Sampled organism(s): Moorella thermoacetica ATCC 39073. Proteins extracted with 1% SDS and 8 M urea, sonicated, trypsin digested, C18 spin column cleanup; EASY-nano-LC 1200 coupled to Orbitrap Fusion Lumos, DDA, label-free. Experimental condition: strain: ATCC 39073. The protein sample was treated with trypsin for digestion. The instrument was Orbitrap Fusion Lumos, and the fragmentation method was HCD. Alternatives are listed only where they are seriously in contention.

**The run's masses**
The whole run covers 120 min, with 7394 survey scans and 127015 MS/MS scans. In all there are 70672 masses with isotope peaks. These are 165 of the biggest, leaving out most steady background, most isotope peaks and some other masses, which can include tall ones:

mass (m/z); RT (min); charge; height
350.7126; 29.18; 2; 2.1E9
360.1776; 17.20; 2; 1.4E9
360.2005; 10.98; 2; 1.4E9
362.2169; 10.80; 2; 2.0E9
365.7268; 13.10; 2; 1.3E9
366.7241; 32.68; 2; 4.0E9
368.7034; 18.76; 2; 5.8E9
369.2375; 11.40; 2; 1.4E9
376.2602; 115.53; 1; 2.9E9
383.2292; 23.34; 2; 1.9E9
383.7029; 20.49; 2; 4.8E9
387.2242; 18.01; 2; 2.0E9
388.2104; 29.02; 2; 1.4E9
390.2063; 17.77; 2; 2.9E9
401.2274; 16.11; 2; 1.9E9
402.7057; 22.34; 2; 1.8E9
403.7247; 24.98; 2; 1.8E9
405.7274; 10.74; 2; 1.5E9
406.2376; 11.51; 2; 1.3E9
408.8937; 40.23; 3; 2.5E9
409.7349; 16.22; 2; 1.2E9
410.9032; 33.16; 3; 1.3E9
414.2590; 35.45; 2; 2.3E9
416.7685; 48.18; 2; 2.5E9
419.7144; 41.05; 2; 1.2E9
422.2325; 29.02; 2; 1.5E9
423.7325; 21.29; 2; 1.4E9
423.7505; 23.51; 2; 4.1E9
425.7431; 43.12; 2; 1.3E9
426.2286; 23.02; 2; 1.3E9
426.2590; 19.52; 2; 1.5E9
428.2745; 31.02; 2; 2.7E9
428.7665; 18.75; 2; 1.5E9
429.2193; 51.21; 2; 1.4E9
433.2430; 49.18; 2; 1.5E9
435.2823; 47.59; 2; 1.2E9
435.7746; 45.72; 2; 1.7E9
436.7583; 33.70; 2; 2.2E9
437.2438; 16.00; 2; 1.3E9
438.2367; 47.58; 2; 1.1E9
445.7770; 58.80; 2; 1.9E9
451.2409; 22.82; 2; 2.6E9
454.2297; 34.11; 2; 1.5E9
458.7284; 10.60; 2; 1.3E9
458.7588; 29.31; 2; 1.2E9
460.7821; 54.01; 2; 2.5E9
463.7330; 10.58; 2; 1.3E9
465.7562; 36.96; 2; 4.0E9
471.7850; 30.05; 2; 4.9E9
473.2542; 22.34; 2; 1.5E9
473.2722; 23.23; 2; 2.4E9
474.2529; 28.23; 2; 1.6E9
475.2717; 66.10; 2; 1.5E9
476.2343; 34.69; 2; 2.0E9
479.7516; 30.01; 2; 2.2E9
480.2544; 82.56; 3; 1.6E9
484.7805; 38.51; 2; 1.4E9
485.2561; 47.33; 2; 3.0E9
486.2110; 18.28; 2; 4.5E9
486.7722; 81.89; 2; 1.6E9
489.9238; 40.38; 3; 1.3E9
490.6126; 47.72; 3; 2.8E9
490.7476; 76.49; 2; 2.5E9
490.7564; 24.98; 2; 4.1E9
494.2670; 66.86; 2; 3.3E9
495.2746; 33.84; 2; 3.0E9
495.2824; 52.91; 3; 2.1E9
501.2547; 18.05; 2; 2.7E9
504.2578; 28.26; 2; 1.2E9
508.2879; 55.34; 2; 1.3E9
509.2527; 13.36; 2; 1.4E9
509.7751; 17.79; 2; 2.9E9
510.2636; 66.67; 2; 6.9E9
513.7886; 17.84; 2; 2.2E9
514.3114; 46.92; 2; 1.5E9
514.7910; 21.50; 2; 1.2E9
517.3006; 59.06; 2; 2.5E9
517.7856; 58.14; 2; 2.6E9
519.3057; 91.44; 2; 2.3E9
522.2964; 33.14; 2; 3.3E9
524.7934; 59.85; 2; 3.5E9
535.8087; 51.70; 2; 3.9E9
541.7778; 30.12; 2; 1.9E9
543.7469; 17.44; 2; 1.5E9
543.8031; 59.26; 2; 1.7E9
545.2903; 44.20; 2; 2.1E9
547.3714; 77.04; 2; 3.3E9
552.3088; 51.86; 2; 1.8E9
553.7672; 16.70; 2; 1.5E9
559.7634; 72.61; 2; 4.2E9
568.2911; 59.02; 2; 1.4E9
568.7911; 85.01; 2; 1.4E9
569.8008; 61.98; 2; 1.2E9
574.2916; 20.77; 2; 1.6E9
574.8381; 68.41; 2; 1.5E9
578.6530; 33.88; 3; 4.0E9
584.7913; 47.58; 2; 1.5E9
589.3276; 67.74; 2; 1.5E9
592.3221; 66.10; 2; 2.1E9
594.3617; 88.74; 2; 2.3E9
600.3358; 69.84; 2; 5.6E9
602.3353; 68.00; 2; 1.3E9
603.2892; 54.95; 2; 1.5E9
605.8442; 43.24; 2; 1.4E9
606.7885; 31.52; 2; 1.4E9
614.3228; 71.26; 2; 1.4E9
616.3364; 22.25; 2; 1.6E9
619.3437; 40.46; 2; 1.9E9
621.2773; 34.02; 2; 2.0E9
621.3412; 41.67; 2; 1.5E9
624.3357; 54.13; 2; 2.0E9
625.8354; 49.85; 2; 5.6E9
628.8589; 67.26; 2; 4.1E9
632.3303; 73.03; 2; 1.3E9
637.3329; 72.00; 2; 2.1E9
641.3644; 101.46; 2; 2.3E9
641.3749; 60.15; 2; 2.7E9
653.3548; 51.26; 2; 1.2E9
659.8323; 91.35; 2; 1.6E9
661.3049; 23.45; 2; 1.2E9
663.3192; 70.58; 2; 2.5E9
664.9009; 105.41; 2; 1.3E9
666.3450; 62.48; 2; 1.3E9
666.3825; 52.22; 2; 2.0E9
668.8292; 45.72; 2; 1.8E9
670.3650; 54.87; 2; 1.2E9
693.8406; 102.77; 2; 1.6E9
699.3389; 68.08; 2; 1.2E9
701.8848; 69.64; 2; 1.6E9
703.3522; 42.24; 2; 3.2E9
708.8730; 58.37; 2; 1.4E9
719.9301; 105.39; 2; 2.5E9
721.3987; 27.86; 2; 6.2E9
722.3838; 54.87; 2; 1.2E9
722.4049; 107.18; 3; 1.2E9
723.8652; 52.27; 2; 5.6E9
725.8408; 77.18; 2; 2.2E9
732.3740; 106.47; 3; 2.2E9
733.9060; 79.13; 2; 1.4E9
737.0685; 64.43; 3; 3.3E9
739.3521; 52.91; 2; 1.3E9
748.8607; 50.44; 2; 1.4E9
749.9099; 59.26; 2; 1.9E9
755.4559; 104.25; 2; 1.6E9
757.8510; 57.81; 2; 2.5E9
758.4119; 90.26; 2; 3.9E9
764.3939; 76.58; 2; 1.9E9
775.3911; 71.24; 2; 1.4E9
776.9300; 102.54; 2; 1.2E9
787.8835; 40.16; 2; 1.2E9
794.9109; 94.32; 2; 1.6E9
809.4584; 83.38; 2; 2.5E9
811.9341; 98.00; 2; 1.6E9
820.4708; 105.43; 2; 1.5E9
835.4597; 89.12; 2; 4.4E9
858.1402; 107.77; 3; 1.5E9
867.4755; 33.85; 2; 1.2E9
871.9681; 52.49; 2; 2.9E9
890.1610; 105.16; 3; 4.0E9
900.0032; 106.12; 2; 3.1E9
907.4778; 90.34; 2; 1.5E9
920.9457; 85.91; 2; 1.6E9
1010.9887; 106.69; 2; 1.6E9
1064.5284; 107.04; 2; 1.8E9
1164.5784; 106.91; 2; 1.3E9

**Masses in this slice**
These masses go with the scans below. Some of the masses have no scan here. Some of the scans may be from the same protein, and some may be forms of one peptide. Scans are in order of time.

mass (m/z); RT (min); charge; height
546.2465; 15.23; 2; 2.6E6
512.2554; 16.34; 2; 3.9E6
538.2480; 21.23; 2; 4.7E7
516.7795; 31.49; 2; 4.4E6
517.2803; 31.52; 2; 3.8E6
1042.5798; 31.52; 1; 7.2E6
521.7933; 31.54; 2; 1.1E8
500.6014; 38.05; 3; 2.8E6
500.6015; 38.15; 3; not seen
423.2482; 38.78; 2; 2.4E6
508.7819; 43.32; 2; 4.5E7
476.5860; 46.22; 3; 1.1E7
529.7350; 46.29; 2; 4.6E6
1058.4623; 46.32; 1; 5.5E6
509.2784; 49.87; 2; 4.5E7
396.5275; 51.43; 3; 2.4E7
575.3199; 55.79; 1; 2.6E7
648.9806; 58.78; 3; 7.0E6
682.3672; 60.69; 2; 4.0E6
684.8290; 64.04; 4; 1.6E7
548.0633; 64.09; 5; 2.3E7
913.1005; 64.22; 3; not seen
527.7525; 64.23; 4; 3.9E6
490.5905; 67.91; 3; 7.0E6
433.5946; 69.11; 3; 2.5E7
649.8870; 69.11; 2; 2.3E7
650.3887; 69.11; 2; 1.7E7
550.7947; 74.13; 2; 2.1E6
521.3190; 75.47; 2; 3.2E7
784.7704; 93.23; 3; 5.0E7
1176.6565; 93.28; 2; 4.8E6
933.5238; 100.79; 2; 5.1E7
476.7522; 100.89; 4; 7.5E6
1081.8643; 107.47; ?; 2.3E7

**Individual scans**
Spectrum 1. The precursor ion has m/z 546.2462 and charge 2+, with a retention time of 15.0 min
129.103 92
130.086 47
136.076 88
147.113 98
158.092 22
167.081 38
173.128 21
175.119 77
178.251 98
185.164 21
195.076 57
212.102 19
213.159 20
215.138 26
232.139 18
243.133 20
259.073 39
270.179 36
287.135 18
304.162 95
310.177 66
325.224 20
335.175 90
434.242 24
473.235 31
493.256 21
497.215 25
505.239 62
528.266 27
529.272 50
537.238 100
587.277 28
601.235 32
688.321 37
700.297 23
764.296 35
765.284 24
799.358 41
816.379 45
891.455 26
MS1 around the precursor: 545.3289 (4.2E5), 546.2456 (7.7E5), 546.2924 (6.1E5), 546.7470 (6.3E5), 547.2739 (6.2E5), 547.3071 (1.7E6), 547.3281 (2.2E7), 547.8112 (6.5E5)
Matched peaks: 147.113 y1, 310.177 y2, 473.235 y3, 587.277 y4, 688.321 y5, 816.379 y6, 129.103 y1-H2O, 130.086 y1-NH3, 799.358 y6-NH3, 212.102 b2-CH4SO, 259.073 b2-NH3, 601.235 b5-H2O, 764.296 b6-H2O, 765.284 b6-NH3, 537.238 precursor-H2O++, 136.076 Y immonium
Best candidate: QM[+15.9949]QTNYYK
Certainty: 99%
Close rivals: none found

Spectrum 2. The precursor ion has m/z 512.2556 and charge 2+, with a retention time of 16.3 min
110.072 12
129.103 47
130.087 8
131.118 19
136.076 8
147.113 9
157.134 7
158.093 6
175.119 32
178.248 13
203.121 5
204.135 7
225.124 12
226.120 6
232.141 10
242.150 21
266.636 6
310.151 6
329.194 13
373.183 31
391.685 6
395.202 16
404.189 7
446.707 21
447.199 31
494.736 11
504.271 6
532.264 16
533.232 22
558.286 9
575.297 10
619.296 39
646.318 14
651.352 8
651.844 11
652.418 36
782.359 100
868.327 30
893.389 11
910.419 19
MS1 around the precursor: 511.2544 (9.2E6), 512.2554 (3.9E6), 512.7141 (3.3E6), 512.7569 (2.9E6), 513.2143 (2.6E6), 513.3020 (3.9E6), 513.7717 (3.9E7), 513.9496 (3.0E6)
Matched peaks: 175.119 y1, 232.141 y2, 395.202 y3, 532.264 y4, 266.636 y4++, 619.296 y5, 310.151 y5++, 782.359 y6, 391.685 y6++, 910.419 y7, 242.150 b2, 158.093 y1-NH3, 893.389 y7-NH3, 446.707 y7-H2O++, 447.199 y7-NH3++, 225.124 b2-NH3, 110.072 H immonium, 136.076 Y immonium
Best candidate: IQYSHYGR
Certainty: 99%
Close rivals: none found

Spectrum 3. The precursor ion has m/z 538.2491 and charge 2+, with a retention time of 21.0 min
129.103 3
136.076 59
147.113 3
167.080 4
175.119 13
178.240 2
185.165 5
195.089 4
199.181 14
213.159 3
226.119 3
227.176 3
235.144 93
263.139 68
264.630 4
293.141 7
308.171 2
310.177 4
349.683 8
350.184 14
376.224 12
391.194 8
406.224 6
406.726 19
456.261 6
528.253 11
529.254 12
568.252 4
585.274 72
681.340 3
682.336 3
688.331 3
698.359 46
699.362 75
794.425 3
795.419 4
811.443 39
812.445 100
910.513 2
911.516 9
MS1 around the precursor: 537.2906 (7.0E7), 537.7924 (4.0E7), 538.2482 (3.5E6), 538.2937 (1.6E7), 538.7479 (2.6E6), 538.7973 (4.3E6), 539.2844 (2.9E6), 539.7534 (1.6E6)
Compared with scan 1, this peptide measures about 15.99 Da lighter. The peaks in common include scan 1's y1, y2 and y5.
Matched peaks: 147.113 y1, 310.177 y2, 688.331 y5, 129.103 y1-H2O, 136.076 Y immonium
Best candidate: QMQTNYYK
Certainty: 90%
Close rivals: none found

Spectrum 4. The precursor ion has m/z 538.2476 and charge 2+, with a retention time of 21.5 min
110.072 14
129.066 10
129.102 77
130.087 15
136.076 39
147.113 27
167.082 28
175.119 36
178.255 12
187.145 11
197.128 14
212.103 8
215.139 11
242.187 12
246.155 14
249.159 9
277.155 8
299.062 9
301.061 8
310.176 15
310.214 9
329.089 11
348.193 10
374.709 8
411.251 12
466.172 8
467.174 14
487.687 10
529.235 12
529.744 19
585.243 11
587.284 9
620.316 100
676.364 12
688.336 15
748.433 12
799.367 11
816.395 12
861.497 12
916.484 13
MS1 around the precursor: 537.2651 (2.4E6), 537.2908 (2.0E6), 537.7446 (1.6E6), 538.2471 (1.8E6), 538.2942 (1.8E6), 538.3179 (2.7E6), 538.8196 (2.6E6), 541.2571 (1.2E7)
Same precursor as scan 3. The peaks in common include scan 3's y1, y2 and y5.
Matched peaks: 147.113 y1, 310.176 y2, 587.284 y4, 688.336 y5, 816.395 y6, 129.102 y1-H2O, 130.087 y1-NH3, 799.367 y6-NH3, 585.243 b5-H2O, 529.235 precursor-H2O++, 529.744 precursor-NH3++, 136.076 Y immonium
Best candidate: QMQTNYYK
Certainty: 99%
Close rivals: none found

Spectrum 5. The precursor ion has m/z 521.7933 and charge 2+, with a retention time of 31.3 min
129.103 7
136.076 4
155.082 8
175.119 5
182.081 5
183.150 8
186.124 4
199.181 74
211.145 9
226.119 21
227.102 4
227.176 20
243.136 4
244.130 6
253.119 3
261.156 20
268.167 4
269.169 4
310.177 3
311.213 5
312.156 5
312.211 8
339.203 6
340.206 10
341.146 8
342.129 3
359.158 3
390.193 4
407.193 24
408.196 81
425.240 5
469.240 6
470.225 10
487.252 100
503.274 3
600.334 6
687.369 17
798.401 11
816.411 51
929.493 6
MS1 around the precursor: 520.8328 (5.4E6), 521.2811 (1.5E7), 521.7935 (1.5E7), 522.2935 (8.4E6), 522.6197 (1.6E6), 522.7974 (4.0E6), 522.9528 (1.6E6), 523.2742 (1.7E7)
Matched peaks: 261.156 y2, 487.252 y4, 244.130 y4++, 600.334 y5, 687.369 y6, 816.411 y7, 929.493 y8, 227.176 b2, 129.103 y1-H2O, 469.240 y4-H2O, 470.225 y4-NH3, 798.401 y7-H2O, 425.240 b4-H2O, 199.181 a2, 183.150 int(IP-CO), 211.145 int(IP), 227.102 int(PE), 243.136 int(IE), 341.146 int(PEN)
Best candidate: LIESIPENK
Certainty: 99%
Close rivals: none found

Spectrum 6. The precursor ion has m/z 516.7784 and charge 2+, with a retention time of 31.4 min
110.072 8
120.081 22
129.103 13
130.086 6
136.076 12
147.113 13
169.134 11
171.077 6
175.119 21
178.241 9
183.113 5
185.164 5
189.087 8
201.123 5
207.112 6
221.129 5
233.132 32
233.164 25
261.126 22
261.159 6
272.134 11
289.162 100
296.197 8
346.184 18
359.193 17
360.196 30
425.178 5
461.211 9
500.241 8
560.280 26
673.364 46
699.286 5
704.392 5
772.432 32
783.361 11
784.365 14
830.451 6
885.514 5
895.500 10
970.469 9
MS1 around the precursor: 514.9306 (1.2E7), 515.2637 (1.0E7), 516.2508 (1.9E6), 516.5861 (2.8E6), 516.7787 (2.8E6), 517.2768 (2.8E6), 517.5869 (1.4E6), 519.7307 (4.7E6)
Matched peaks: 175.119 y1, 346.184 y3, 461.211 y4, 560.280 y5, 673.364 y6, 772.432 y7, 885.514 y8, 261.126 b2, 360.196 b3, 296.197 b3-CH4SO, 233.132 a2
Best candidate: M[+15.9949]LVIVDNGR
Certainty: 99%
Close rivals: none found

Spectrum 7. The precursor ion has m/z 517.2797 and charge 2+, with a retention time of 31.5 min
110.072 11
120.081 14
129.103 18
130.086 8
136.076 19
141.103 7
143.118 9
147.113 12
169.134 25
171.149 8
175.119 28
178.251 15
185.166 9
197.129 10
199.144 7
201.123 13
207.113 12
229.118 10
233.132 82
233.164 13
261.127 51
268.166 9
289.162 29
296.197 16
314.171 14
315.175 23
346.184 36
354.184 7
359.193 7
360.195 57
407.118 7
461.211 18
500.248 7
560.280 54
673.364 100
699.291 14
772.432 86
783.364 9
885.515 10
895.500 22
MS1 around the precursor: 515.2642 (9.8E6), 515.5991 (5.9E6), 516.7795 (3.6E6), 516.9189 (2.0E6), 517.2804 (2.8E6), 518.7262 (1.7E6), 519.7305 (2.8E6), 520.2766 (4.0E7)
Matched peaks: 175.119 y1, 346.184 y3, 461.211 y4, 560.280 y5, 673.364 y6, 772.432 y7, 885.515 y8, 261.127 b2, 360.195 b3, 197.129 b2-CH4SO, 296.197 b3-CH4SO, 233.132 a2
Best candidate: M[+15.9949]LVIVDNGR via the M+1 peak
Certainty: 99%
Close rivals: none found

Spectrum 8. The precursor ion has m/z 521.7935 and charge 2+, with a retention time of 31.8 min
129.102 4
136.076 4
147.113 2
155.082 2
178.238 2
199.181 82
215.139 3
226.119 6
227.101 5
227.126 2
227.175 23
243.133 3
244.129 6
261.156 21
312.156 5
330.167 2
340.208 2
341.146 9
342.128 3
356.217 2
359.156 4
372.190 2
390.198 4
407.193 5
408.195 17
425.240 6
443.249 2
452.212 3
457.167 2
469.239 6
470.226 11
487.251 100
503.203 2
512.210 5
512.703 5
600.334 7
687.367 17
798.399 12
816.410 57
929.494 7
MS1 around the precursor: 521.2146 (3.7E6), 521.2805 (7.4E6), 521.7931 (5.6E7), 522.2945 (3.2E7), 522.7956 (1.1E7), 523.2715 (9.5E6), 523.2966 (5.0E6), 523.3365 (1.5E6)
Same precursor as scan 5 and at about the same time. The peaks in common include that scan's b2, y2, y4, y4++, y5, y6, y7 and y8.
Matched peaks: 147.113 y1, 261.156 y2, 390.198 y3, 487.251 y4, 244.129 y4++, 600.334 y5, 687.367 y6, 816.410 y7, 929.494 y8, 227.175 b2, 356.217 b3, 443.249 b4, 129.102 y1-H2O, 372.190 y3-H2O, 469.239 y4-H2O, 470.226 y4-NH3, 798.399 y7-H2O, 425.240 b4-H2O, 199.181 a2, 215.139 int(IE-CO), 227.101 int(PE), 243.133 int(IE), 312.156 int(IES-H2O), 330.167 int(IES), 341.146 int(PEN)
Best candidate: LIESIPENK
Certainty: 99%
Close rivals: none found

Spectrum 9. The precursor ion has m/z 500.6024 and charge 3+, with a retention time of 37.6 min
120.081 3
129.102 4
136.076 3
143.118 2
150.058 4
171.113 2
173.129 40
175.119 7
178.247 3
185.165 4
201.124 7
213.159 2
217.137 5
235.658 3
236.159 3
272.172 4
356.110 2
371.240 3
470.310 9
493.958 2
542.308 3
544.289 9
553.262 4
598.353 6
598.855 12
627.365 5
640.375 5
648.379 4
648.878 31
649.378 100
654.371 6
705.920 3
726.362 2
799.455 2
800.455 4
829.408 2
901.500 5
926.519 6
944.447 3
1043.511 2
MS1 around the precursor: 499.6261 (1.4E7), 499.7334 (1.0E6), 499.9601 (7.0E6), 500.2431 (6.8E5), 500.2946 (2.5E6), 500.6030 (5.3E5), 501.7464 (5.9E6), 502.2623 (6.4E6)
Matched peaks: no assignments
Best candidate: no confident match

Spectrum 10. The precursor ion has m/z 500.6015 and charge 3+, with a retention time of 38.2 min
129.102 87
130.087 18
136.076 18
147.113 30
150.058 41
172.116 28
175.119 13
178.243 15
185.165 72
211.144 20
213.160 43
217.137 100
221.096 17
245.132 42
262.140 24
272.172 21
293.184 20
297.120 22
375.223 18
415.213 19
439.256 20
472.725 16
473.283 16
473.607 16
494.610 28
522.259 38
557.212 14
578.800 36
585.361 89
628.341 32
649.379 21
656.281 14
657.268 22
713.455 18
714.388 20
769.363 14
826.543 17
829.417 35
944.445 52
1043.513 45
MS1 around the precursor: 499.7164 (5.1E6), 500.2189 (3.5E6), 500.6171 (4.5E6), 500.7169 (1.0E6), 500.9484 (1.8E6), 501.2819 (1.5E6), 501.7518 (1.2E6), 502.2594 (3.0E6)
Matched peaks: 147.113 y1, 714.388 y6, 829.417 y7, 415.213 y7++, 944.445 y8, 472.725 y8++, 1043.513 y9, 522.259 y9++, 578.800 y10++, 628.341 y11++, 245.132 b2, 129.102 y1-H2O, 130.087 y1-NH3, 217.137 a2
Best candidate: MLVIVDN[+0.9840]GRQPEK
Certainty: 98%
Close rivals: none found

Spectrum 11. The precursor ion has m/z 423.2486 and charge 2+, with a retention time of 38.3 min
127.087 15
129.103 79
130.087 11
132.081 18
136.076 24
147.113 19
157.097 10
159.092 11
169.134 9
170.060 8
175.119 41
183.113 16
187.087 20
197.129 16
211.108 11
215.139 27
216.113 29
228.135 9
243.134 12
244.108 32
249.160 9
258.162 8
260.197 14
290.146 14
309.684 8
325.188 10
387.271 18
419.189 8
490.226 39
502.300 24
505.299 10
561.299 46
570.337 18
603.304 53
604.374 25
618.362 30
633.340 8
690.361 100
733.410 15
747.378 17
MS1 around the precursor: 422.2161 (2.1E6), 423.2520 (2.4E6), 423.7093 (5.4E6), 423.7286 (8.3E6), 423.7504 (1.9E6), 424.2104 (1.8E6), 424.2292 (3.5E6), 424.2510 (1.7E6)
Matched peaks: 147.113 y1, 618.362 y6, 309.684 y6++, 228.135 b2, 325.188 b3, 129.103 y1-H2O, 130.087 y1-NH3, 211.108 b2-NH3
Best candidate: LNPVGAFK
Certainty: 90%
Close rivals: none found
Probably mixed in: GVGMDIVR (2+), giving 157.097 b2, 175.119 y1, 387.271 y3, 502.300 y4, 633.340 y5, 690.361 y6

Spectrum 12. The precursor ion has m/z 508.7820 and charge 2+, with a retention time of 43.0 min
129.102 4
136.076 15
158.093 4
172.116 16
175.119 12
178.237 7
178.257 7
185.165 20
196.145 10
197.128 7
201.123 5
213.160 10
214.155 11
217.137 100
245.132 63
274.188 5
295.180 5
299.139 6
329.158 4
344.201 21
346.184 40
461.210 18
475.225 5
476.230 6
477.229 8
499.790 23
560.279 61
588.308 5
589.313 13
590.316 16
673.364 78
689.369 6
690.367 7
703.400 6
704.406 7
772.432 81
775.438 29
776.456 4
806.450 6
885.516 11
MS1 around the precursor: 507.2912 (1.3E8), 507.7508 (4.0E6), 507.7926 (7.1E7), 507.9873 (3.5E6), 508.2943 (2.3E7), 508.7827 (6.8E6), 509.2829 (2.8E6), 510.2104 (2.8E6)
Against scan 6, the neutral mass is about 15.99 Da lighter. Recurring here: scan 6's y1, y3, y4, y5, y6, y7 and y8. Shifted by that mass: scan 6's b2 to 245.132, b3 to 344.201.
Matched peaks: 175.119 y1, 346.184 y3, 461.210 y4, 560.279 y5, 673.364 y6, 772.432 y7, 885.516 y8, 245.132 b2, 344.201 b3, 158.093 y1-NH3, 329.158 y3-NH3, 217.137 a2, 185.165 int(LV-CO), 213.160 int(LV)
Best candidate: MLVIVDNGR
Certainty: 99%
Close rivals: none found

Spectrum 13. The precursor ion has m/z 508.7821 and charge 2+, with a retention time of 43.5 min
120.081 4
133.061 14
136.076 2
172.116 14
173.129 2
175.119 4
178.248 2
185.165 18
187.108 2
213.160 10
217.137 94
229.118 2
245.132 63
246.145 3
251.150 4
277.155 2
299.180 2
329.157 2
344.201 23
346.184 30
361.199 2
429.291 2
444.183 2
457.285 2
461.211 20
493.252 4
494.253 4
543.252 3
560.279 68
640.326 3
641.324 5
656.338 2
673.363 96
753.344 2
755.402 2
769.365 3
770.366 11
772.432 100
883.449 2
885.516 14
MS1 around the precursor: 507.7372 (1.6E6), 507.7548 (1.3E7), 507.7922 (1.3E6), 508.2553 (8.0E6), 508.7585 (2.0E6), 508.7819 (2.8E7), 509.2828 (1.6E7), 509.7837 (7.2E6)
Same precursor as scan 12 and at about the same time. The peaks in common include that scan's b3, y1, y3, y4, y5, y6, y7 and y8.
Matched peaks: 175.119 y1, 346.184 y3, 461.211 y4, 560.279 y5, 673.363 y6, 772.432 y7, 885.516 y8, 245.132 b2, 344.201 b3, 457.285 b4, 329.157 y3-NH3, 444.183 y4-NH3, 543.252 y5-NH3, 656.338 y6-NH3, 755.402 y7-NH3, 217.137 a2, 429.291 a4, 185.165 int(LV-CO), 213.160 int(LV)
Best candidate: MLVIVDNGR
Certainty: 99%
Close rivals: none found

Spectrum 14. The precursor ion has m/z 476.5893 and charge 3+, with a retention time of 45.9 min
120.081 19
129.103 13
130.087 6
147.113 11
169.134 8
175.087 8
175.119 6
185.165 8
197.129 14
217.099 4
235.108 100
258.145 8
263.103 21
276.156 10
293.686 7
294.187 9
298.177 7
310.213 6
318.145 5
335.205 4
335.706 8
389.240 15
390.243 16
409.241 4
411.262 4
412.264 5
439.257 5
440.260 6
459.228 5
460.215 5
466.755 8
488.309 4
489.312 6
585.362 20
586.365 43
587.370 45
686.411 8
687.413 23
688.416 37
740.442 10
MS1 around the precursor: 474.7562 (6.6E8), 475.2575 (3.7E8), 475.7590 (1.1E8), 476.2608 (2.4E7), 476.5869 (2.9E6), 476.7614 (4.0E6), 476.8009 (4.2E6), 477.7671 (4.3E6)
Matched peaks: 175.119 y1, 120.081 F immonium
Best candidate: LKEWFHSLPDR
Certainty: 15%
Close rivals: KENFLFPYLEK, probability 10%; something unlisted, probability 75%
More than one sequence is compatible with the scan.

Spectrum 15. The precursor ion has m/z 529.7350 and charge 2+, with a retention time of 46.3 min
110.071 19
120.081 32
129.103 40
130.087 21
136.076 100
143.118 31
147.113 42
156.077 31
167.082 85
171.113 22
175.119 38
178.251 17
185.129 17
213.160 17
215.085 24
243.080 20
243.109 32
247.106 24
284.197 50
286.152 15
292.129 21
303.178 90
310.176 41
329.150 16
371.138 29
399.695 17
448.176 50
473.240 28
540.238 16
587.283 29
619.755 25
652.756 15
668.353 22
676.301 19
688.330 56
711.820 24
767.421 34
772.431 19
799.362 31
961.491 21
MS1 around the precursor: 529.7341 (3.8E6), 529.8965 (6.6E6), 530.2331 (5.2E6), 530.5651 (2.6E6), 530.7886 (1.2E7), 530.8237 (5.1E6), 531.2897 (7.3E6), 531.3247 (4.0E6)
Compared with scan 4, this peptide measures about 17.03 Da lighter. Shared peaks include scan 4's y1, y2, y4 and y5.
Matched peaks: 147.113 y1, 310.176 y2, 473.240 y3, 587.283 y4, 688.330 y5, 243.080 b2, 371.138 b3, 129.103 y1-H2O, 130.087 y1-NH3, 799.362 y6-NH3, 399.695 y6-H2O++, 215.085 a2, 136.076 Y immonium
Best candidate: [-17.0265]-QMQTNYYK
Certainty: 99%
Close rivals: none found

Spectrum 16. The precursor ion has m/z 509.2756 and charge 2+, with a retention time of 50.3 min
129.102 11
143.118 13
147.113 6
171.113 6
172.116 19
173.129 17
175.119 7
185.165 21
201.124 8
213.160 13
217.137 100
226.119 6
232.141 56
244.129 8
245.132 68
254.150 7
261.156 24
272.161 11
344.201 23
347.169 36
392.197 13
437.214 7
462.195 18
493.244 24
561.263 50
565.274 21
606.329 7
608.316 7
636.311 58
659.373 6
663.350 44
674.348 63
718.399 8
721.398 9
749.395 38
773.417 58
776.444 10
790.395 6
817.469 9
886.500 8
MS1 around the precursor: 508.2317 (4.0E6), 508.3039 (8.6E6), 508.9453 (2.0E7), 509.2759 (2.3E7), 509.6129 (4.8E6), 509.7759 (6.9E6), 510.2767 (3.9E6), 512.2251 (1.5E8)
Against scan 13, this peptide measures about 0.99 Da heavier. The peaks in common include that scan's b2, b3 and y1. Moved by the same mass: scan 13's y3 to 347.169, y4 to 462.195, y5 to 561.263, y6 to 674.348, y7 to 773.417.
Matched peaks: 175.119 y1, 232.141 y2, 347.169 y3, 462.195 y4, 561.263 y5, 674.348 y6, 773.417 y7, 886.500 y8, 245.132 b2, 344.201 b3, 217.137 a2, 185.165 int(LV-CO), 213.160 int(LV)
Best candidate: MLVIVDN[+0.9840]GR
Certainty: 99%
Close rivals: none found

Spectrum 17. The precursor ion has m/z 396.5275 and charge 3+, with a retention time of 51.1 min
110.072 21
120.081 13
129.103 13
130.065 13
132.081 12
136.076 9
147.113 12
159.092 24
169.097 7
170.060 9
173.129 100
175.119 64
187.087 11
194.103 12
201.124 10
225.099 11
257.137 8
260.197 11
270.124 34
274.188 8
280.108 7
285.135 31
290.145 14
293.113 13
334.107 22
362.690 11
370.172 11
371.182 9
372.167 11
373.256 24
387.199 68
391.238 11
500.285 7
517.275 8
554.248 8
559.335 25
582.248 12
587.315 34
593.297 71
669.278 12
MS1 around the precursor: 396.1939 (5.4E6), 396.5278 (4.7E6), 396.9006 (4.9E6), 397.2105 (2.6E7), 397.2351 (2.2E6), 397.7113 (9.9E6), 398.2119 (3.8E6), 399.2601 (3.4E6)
Matched peaks: 175.119 y1, 290.145 y2, 387.199 y3, 194.103 y3++, 500.285 y4, 587.315 y5, 362.690 y6++, 370.172 y3-NH3, 582.248 b4-H2O, 669.278 b5-H2O, 372.167 int(FHS), 110.072 H immonium, 120.081 F immonium, 159.092 W immonium
Best candidate: EWFHSLPDR via the M+1 peak
Certainty: 99%
Close rivals: none found

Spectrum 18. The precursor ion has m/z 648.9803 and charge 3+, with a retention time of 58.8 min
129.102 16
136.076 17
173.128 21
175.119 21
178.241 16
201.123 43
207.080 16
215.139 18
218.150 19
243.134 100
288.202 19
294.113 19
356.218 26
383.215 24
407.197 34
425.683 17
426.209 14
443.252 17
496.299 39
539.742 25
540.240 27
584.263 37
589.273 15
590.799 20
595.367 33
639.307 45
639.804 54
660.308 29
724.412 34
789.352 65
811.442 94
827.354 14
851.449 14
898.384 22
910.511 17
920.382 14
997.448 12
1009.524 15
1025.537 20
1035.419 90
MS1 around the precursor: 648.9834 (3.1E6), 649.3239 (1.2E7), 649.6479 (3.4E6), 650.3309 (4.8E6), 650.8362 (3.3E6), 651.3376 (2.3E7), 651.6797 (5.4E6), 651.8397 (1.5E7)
Matched peaks: 175.119 y1, 383.215 y3, 496.299 y4, 595.367 y5, 724.412 y6, 811.442 y7, 910.511 y8, 1025.537 y9, 426.209 b4, 589.273 b5, 660.308 b6, 789.352 b7, 1035.419 b9, 136.076 Y immonium
Best candidate: GRPDYAEMDVSEVIHAR
Certainty: 99%
Close rivals: none found

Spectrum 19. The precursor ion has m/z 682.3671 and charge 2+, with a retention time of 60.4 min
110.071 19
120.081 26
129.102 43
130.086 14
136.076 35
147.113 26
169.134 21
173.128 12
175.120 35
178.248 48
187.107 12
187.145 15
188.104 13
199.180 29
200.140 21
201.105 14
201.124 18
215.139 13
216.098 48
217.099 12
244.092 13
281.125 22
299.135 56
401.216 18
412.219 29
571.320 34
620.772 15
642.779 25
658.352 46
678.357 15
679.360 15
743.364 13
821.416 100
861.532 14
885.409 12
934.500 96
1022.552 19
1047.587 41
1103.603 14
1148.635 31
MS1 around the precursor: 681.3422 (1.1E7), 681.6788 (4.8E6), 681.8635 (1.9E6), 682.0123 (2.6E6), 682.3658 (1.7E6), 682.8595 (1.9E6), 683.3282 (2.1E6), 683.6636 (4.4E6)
Matched peaks: 175.120 y1, 571.320 y5, 658.352 y6, 821.416 y7, 934.500 y8, 1047.587 y9, 1148.635 y10, 216.098 b2, 299.135 b3-H2O, 412.219 b4-H2O, 188.104 a2, 187.145 int(TI-CO), 215.139 int(TI), 136.076 Y immonium
Best candidate: NTTILYSPELGR
Certainty: 99%
Close rivals: none found

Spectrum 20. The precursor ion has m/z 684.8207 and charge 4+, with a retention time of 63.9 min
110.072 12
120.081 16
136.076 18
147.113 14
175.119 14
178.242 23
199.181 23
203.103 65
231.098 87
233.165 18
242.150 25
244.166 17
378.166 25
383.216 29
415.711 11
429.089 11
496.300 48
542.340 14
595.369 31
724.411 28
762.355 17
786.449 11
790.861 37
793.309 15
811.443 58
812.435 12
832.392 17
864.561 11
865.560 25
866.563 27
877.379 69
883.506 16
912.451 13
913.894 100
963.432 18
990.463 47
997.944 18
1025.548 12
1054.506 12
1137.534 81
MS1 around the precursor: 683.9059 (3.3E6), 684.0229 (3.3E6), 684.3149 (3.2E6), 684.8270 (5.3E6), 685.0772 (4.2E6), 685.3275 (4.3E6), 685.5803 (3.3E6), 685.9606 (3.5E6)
Compared with scan 18, this peptide measures about 791.33 Da heavier. The peaks in common include that scan's y1, y3, y4, y5, y6, y7 and y9.
Matched peaks: 175.119 y1, 383.216 y3, 496.300 y4, 595.369 y5, 724.411 y6, 811.443 y7, 1025.548 y9, 1054.506 y18++, 832.392 y21+++, 242.150 b2, 790.861 b13++, 913.894 b15++, 963.432 b16++, 997.944 b17-H2O++, 110.072 H immonium, 136.076 Y immonium
Best candidate: IQYSHYGRPDYAEMDVSEVIHAR
Certainty: 90%
Close rivals: none found

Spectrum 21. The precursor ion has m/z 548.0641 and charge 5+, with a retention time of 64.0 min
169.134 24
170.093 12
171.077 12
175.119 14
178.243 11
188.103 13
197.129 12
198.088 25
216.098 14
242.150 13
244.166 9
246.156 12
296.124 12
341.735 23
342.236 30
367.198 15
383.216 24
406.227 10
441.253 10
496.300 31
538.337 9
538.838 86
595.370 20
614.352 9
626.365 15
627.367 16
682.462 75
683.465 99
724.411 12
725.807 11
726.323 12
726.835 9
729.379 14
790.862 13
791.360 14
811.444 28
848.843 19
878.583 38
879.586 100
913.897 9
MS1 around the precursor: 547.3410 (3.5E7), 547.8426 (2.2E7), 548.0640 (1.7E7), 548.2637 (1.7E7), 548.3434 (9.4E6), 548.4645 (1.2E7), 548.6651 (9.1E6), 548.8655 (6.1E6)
The same neutral mass as scan 20, at another charge and at about the same time. The peaks in common include that scan's b13++, b15++, y1, y3, y4, y5, y6 and y7.
Matched peaks: 175.119 y1, 246.156 y2, 383.216 y3, 496.300 y4, 595.370 y5, 724.411 y6, 811.444 y7, 406.227 y7++, 242.150 b2, 790.862 b13++, 913.897 b15++, 791.360 b13++ iso1
Best candidate: IQYSHYGRPDYAEMDVSEVIHAR
Certainty: 90%
Close rivals: none found

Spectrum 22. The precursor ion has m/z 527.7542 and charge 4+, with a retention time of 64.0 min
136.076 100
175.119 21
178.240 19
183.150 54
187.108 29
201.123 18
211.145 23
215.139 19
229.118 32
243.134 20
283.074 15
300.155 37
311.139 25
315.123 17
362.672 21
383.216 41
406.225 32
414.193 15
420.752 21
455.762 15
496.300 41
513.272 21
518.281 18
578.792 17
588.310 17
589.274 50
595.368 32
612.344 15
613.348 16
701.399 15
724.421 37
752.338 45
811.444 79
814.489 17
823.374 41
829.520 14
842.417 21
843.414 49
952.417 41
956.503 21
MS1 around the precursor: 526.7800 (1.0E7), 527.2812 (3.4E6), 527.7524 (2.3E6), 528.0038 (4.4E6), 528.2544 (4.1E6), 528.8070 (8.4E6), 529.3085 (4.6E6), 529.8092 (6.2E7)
Against scan 18, this peptide measures about 163.07 Da heavier. Recurring here: that scan's y1, y3, y4, y5 and y7. Moved by the same mass: scan 18's b4 to 589.274 (b5 here), b5 to 752.338 (b6 here), b6 to 823.374 (b7 here), b7 to 952.417 (b8 here).
Matched peaks: 175.119 y1, 383.216 y3, 496.300 y4, 595.368 y5, 811.444 y7, 406.225 y7++, 455.762 y8++, 513.272 y9++, 578.792 y10++, 589.274 b5, 752.338 b6, 823.374 b7, 952.417 b8, 187.108 int(VS), 201.123 int(EV-CO), 229.118 int(EV), 136.076 Y immonium
Best candidate: YGRPDYAEMDVSEVIHAR
Certainty: 99%
Close rivals: none found

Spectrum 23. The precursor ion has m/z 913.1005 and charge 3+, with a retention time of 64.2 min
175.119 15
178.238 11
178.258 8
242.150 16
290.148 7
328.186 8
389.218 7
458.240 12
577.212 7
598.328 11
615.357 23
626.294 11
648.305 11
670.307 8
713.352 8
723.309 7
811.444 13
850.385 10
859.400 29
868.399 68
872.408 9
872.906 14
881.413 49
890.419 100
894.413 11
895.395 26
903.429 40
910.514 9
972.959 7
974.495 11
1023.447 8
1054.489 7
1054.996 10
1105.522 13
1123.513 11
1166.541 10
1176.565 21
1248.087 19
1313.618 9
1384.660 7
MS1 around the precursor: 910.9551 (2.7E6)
Matched peaks: 175.119 y1, 811.444 y7, 910.514 y8, 972.959 y17++, 1054.489 y18++, 1166.541 y20++, 1248.087 y21++, 242.150 b2, 670.307 y12-NH3++, 1054.996 y18++ iso1
Best candidate: IQYSHYGRPDYAEMDVSEVIHAR via the M+1 peak
Certainty: 90%
Close rivals: none found

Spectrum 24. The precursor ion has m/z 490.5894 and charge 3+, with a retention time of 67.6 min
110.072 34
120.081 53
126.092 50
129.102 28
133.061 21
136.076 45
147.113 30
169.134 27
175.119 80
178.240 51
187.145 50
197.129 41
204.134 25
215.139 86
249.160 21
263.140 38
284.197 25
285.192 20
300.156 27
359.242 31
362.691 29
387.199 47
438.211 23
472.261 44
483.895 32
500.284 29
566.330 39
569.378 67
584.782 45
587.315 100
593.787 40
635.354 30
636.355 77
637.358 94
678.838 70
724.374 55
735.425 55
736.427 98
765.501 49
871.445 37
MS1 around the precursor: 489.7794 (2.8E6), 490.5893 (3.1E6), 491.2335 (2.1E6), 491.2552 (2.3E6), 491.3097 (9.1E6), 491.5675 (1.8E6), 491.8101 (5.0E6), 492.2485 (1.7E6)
Matched peaks: 175.119 y1, 387.199 y3, 500.284 y4, 587.315 y5, 724.374 y6, 362.691 y6++, 871.445 y7, 593.787 y9++, 678.838 y10++, 284.197 b2, 584.782 y9-H2O++, 110.072 H immonium, 120.081 F immonium, 126.092 K(ac)-NH3 immonium
Best candidate: LK[+42.0106]EWFHSLPDR
Certainty: 90%
Close rivals: none found

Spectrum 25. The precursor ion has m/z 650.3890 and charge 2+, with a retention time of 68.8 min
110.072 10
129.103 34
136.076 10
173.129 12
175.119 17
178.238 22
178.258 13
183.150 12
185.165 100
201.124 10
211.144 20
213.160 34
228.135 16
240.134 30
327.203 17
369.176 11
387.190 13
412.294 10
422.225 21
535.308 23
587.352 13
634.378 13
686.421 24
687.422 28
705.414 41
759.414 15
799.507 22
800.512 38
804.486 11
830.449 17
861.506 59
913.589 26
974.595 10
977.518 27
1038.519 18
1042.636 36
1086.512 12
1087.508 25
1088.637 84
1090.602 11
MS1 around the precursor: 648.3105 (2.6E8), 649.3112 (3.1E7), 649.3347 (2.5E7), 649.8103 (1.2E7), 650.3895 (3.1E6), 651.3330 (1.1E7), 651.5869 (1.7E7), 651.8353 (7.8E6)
Matched peaks: 175.119 y1, 587.352 y5, 686.421 y6, 799.507 y7, 387.190 b3, 240.134 b2-H2O, 369.176 b3-H2O, 687.422 y6 iso1, 800.512 y7 iso1
Best candidate: EKEIIVLLEGR via the M+1 peak
Certainty: 90%
Close rivals: none found

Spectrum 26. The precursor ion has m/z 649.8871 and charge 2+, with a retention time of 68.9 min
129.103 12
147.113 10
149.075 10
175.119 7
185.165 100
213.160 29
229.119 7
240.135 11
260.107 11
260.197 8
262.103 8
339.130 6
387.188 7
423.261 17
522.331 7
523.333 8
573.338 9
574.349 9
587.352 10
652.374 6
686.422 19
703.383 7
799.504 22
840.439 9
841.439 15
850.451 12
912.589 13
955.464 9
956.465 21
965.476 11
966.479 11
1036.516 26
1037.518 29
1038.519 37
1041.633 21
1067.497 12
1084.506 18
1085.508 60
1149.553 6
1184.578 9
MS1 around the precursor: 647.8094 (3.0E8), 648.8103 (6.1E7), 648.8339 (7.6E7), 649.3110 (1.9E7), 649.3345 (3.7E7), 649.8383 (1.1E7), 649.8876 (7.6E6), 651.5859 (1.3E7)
Matched peaks: 175.119 y1, 587.352 y5, 686.422 y6, 799.504 y7, 912.589 y8, 1041.633 y9, 387.188 b3, 240.135 b2-H2O
Best candidate: EKEIIVLLEGR
Certainty: 99%
Close rivals: none found

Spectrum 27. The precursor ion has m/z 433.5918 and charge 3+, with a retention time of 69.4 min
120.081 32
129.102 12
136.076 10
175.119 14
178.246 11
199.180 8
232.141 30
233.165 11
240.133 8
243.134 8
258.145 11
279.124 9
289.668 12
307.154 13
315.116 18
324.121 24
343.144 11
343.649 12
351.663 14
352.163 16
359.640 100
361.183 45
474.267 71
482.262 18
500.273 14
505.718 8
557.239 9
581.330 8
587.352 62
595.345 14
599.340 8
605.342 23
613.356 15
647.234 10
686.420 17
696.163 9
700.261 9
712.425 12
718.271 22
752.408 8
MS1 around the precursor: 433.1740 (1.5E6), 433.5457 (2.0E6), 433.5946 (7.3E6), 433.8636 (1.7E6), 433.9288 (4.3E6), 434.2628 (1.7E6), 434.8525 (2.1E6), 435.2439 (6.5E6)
The same neutral mass as scan 26, in a different charge state. Recurring here: that scan's y1, y5 and y6.
Matched peaks: 175.119 y1, 232.141 y2, 361.183 y3, 474.267 y4, 587.352 y5, 686.420 y6, 258.145 b2, 500.273 b4, 613.356 b5, 712.425 b6, 240.133 b2-H2O, 482.262 b4-H2O, 595.345 b5-H2O, 243.134 int(EI)
Best candidate: EKEIIVLLEGR
Certainty: 90%
Close rivals: none found

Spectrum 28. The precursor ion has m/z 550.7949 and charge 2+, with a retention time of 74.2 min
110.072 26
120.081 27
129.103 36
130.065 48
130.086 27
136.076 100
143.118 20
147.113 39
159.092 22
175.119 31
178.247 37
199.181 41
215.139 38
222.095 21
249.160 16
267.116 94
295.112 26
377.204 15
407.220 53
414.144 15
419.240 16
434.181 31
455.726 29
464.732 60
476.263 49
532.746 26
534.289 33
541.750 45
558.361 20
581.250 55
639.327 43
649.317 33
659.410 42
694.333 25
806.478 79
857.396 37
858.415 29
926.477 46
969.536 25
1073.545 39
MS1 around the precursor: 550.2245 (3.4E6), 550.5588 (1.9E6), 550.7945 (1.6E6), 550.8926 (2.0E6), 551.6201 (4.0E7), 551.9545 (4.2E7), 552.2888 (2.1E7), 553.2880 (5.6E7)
Matched peaks: 147.113 y1, 558.361 y5, 659.410 y6, 806.478 y7, 969.536 y8, 295.112 b2, 129.103 y1-H2O, 130.086 y1-NH3, 267.116 a2, 120.081 F immonium, 136.076 Y immonium
Best candidate: MYFTGLQIK
Certainty: 99%
Close rivals: none found

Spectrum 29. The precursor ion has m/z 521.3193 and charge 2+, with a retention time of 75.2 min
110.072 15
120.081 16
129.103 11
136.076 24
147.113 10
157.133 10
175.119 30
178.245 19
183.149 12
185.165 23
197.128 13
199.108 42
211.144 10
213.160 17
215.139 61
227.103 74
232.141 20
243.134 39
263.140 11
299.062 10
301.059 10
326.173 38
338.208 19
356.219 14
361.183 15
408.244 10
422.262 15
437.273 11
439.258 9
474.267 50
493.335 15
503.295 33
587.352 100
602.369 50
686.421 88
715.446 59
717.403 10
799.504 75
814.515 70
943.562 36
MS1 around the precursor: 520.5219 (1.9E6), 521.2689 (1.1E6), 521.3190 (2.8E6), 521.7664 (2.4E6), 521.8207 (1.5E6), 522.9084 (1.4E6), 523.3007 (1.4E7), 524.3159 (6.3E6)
Against scan 27, this peptide measures about 257.13 Da lighter. The peaks in common include that scan's y1, y2, y3, y4, y5 and y6. Shifted by that mass: that scan's b5 to 356.219 (b3 here).
Matched peaks: 175.119 y1, 232.141 y2, 361.183 y3, 474.267 y4, 587.352 y5, 686.421 y6, 799.504 y7, 243.134 b2, 356.219 b3, 338.208 b3-H2O, 437.273 b4-H2O, 215.139 a2, 185.165 int(IV-CO), 213.160 int(IV)
Best candidate: EIIVLLEGR
Certainty: 99%
Close rivals: none found

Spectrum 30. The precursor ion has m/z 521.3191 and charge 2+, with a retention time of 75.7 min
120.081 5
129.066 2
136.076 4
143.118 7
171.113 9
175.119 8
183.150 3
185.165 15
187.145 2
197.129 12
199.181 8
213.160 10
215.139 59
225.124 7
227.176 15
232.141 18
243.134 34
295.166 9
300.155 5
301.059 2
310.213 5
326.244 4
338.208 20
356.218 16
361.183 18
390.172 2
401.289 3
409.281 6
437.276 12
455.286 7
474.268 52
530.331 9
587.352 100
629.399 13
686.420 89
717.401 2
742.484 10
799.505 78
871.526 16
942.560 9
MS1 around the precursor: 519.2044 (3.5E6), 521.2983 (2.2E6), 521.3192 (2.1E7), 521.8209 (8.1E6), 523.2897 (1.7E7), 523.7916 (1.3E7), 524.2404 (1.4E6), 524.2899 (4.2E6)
The same precursor as scan 29. Recurring here: scan 29's b3, y1, y2, y3, y4, y5, y6 and y7.
Matched peaks: 175.119 y1, 232.141 y2, 361.183 y3, 474.268 y4, 587.352 y5, 686.420 y6, 799.505 y7, 243.134 b2, 356.218 b3, 455.286 b4, 225.124 b2-H2O, 338.208 b3-H2O, 437.276 b4-H2O, 215.139 a2, 185.165 int(IV-CO), 199.181 int(II-CO), 213.160 int(IV), 227.176 int(II), 300.155 int(LEG), 326.244 int(IIV)
Best candidate: EIIVLLEGR
Certainty: 99%
Close rivals: none found

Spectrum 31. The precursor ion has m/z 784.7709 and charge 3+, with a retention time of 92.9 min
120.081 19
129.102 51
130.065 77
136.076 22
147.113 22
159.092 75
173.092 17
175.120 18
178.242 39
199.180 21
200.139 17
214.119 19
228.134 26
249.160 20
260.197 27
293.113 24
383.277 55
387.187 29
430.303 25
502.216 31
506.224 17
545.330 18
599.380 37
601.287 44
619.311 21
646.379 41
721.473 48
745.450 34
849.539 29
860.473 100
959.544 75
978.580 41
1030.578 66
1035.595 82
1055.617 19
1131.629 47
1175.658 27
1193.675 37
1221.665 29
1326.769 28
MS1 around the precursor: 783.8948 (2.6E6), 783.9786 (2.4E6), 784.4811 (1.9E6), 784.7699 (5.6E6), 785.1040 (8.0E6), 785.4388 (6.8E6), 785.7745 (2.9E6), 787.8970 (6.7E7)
Matched peaks: 147.113 y1, 260.197 y2, 430.303 y4, 545.330 y5, 646.379 y6, 745.450 y7, 860.473 y8, 959.544 y9, 1030.578 y10, 1131.629 y11, 383.277 b3, 721.473 b6, 849.539 b7, 978.580 b8, 1035.595 b9, 1221.665 b10, 129.102 y1-H2O, 199.180 a2, 1193.675 a10, 173.092 int(TA), 387.187 int(TAVD), 159.092 W immonium
Best candidate: IIRPLQQEGWTAVDVTDAVLK
Certainty: 99%
Close rivals: none found

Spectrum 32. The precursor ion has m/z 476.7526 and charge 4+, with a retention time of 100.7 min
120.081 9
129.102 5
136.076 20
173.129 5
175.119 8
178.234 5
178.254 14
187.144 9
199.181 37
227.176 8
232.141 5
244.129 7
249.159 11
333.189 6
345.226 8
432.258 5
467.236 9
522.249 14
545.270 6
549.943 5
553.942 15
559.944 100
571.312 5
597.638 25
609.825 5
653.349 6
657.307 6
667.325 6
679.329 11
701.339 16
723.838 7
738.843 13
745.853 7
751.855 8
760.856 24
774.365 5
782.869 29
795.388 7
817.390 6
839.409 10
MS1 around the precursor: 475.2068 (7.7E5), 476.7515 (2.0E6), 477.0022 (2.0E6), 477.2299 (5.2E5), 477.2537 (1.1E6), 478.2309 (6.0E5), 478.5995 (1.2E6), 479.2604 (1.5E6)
Matched peaks: 175.119 y1, 232.141 y2, 345.226 y3, 701.339 y12++, 782.869 y13++, 839.409 y14++, 227.176 b2, 774.365 y13-NH3++, 199.181 a2, 136.076 Y immonium
Best candidate: LILYNTTILYSPELGR + a calcium ion in place of two protons (+37.947 Da) (site open)
Certainty: 40%
Close rivals: something unlisted, probability 60%

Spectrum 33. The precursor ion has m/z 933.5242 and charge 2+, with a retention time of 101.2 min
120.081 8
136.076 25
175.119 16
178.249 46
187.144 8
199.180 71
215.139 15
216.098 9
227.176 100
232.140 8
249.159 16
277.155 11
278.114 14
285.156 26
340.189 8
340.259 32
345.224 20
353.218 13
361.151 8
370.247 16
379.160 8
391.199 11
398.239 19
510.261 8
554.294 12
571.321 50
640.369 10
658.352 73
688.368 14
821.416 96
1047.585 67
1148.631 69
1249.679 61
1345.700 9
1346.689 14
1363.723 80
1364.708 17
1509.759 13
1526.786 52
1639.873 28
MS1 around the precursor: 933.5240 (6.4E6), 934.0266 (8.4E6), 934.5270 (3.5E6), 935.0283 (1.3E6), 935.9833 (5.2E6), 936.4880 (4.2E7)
Relative to scan 19, the neutral mass is about 502.31 Da heavier. The peaks in common include that scan's y1, y5, y6, y7, y9 and y10.
Matched peaks: 175.119 y1, 232.140 y2, 345.224 y3, 571.321 y5, 658.352 y6, 821.416 y7, 1047.585 y9, 1148.631 y10, 1249.679 y11, 1363.723 y12, 1526.786 y13, 1639.873 y14, 227.176 b2, 340.259 b3, 554.294 y5-NH3, 1345.700 y12-H2O, 1346.689 y12-NH3, 1509.759 y13-NH3, 199.180 a2, 187.144 int(TI-CO), 215.139 int(TI), 216.098 int(NT), 249.159 int(LY-CO), 277.155 int(LY), 278.114 int(YN), 340.189 int(PEL), 361.151 int(YNT-H2O), 379.160 int(YNT), 391.199 int(LYN), 136.076 Y immonium
Best candidate: LILYNTTILYSPELGR
Certainty: 99%
Close rivals: none found

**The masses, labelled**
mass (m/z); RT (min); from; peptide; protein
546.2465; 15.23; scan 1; QM[+15.9949]QTNYYK; BREX-3 system P-loop-containing protein BrxF (Q2RKS4)
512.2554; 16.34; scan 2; IQYSHYGR; BREX-3 system P-loop-containing protein BrxF (Q2RKS4)
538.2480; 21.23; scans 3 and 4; QMQTNYYK; BREX-3 system P-loop-containing protein BrxF (Q2RKS4)
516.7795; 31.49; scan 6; M[+15.9949]LVIVDNGR; BREX-3 system P-loop-containing protein BrxF (Q2RKS4)
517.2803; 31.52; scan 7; M[+15.9949]LVIVDNGR via the M+1 peak; BREX-3 system P-loop-containing protein BrxF (Q2RKS4)
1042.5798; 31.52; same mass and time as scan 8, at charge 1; LIESIPENK; BREX-3 system P-loop-containing protein BrxF (Q2RKS4)
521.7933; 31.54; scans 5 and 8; LIESIPENK; BREX-3 system P-loop-containing protein BrxF (Q2RKS4)
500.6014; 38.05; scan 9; not assigned; -
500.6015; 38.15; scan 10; MLVIVDN[+0.9840]GRQPEK; BREX-3 system P-loop-containing protein BrxF (Q2RKS4)
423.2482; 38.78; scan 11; LNPVGAFK; BREX-3 system P-loop-containing protein BrxF (Q2RKS4)
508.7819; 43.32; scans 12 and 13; MLVIVDNGR; BREX-3 system P-loop-containing protein BrxF (Q2RKS4)
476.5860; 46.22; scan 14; LKEWFHSLPDR (only a guess); BREX-3 system P-loop-containing protein BrxF (Q2RKS4), if the peptide is right
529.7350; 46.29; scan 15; [-17.0265]-QMQTNYYK; BREX-3 system P-loop-containing protein BrxF (Q2RKS4)
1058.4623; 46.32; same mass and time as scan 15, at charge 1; [-17.0265]-QMQTNYYK; BREX-3 system P-loop-containing protein BrxF (Q2RKS4)
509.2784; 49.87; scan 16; MLVIVDN[+0.9840]GR; BREX-3 system P-loop-containing protein BrxF (Q2RKS4)
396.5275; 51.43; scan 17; EWFHSLPDR via the M+1 peak; BREX-3 system P-loop-containing protein BrxF (Q2RKS4)
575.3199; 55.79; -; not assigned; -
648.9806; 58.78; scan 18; GRPDYAEMDVSEVIHAR; BREX-3 system P-loop-containing protein BrxF (Q2RKS4)
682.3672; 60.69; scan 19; NTTILYSPELGR; BREX-3 system P-loop-containing protein BrxF (Q2RKS4)
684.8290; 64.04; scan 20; IQYSHYGRPDYAEMDVSEVIHAR; BREX-3 system P-loop-containing protein BrxF (Q2RKS4)
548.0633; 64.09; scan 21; IQYSHYGRPDYAEMDVSEVIHAR; BREX-3 system P-loop-containing protein BrxF (Q2RKS4)
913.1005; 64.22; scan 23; IQYSHYGRPDYAEMDVSEVIHAR via the M+1 peak; BREX-3 system P-loop-containing protein BrxF (Q2RKS4)
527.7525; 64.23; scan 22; YGRPDYAEMDVSEVIHAR; BREX-3 system P-loop-containing protein BrxF (Q2RKS4)
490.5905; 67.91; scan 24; LK[+42.0106]EWFHSLPDR; BREX-3 system P-loop-containing protein BrxF (Q2RKS4)
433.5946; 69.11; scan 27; EKEIIVLLEGR; BREX-3 system P-loop-containing protein BrxF (Q2RKS4)
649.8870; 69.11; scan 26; EKEIIVLLEGR; BREX-3 system P-loop-containing protein BrxF (Q2RKS4)
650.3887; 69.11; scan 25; EKEIIVLLEGR via the M+1 peak; BREX-3 system P-loop-containing protein BrxF (Q2RKS4)
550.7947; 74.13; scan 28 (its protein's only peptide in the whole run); MYFTGLQIK; N-formylglutamate amidohydrolase (Q2RJ11) (rests on one peptide)
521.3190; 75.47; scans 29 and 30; EIIVLLEGR; BREX-3 system P-loop-containing protein BrxF (Q2RKS4)
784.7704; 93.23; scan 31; IIRPLQQEGWTAVDVTDAVLK; BREX-3 system P-loop-containing protein BrxF (Q2RKS4)
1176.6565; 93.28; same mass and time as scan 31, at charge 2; IIRPLQQEGWTAVDVTDAVLK; BREX-3 system P-loop-containing protein BrxF (Q2RKS4)
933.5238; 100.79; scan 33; LILYNTTILYSPELGR; BREX-3 system P-loop-containing protein BrxF (Q2RKS4)
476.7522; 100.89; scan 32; LILYNTTILYSPELGR, carrying a calcium ion in place of two protons (+37.947 Da) at an undetermined site (only a guess); BREX-3 system P-loop-containing protein BrxF (Q2RKS4), if the peptide is right
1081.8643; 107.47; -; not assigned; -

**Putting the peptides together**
- Scans 1, 2, 3, 4, 5, 6, 7, 8, 10, 11, 12, 13, 15, 16, 17, 18, 19, 20, 21, 22, 23, 24, 25, 26, 27, 29, 30, 31 and 33: 16 peptides of BREX-3 system P-loop-containing protein BrxF (Moth_0637, Q2RKS4). These scans cover residues 9-59, 68-102, 107-117 and 123-145 of its 151 residues. Scans 14 and 32 may belong here too.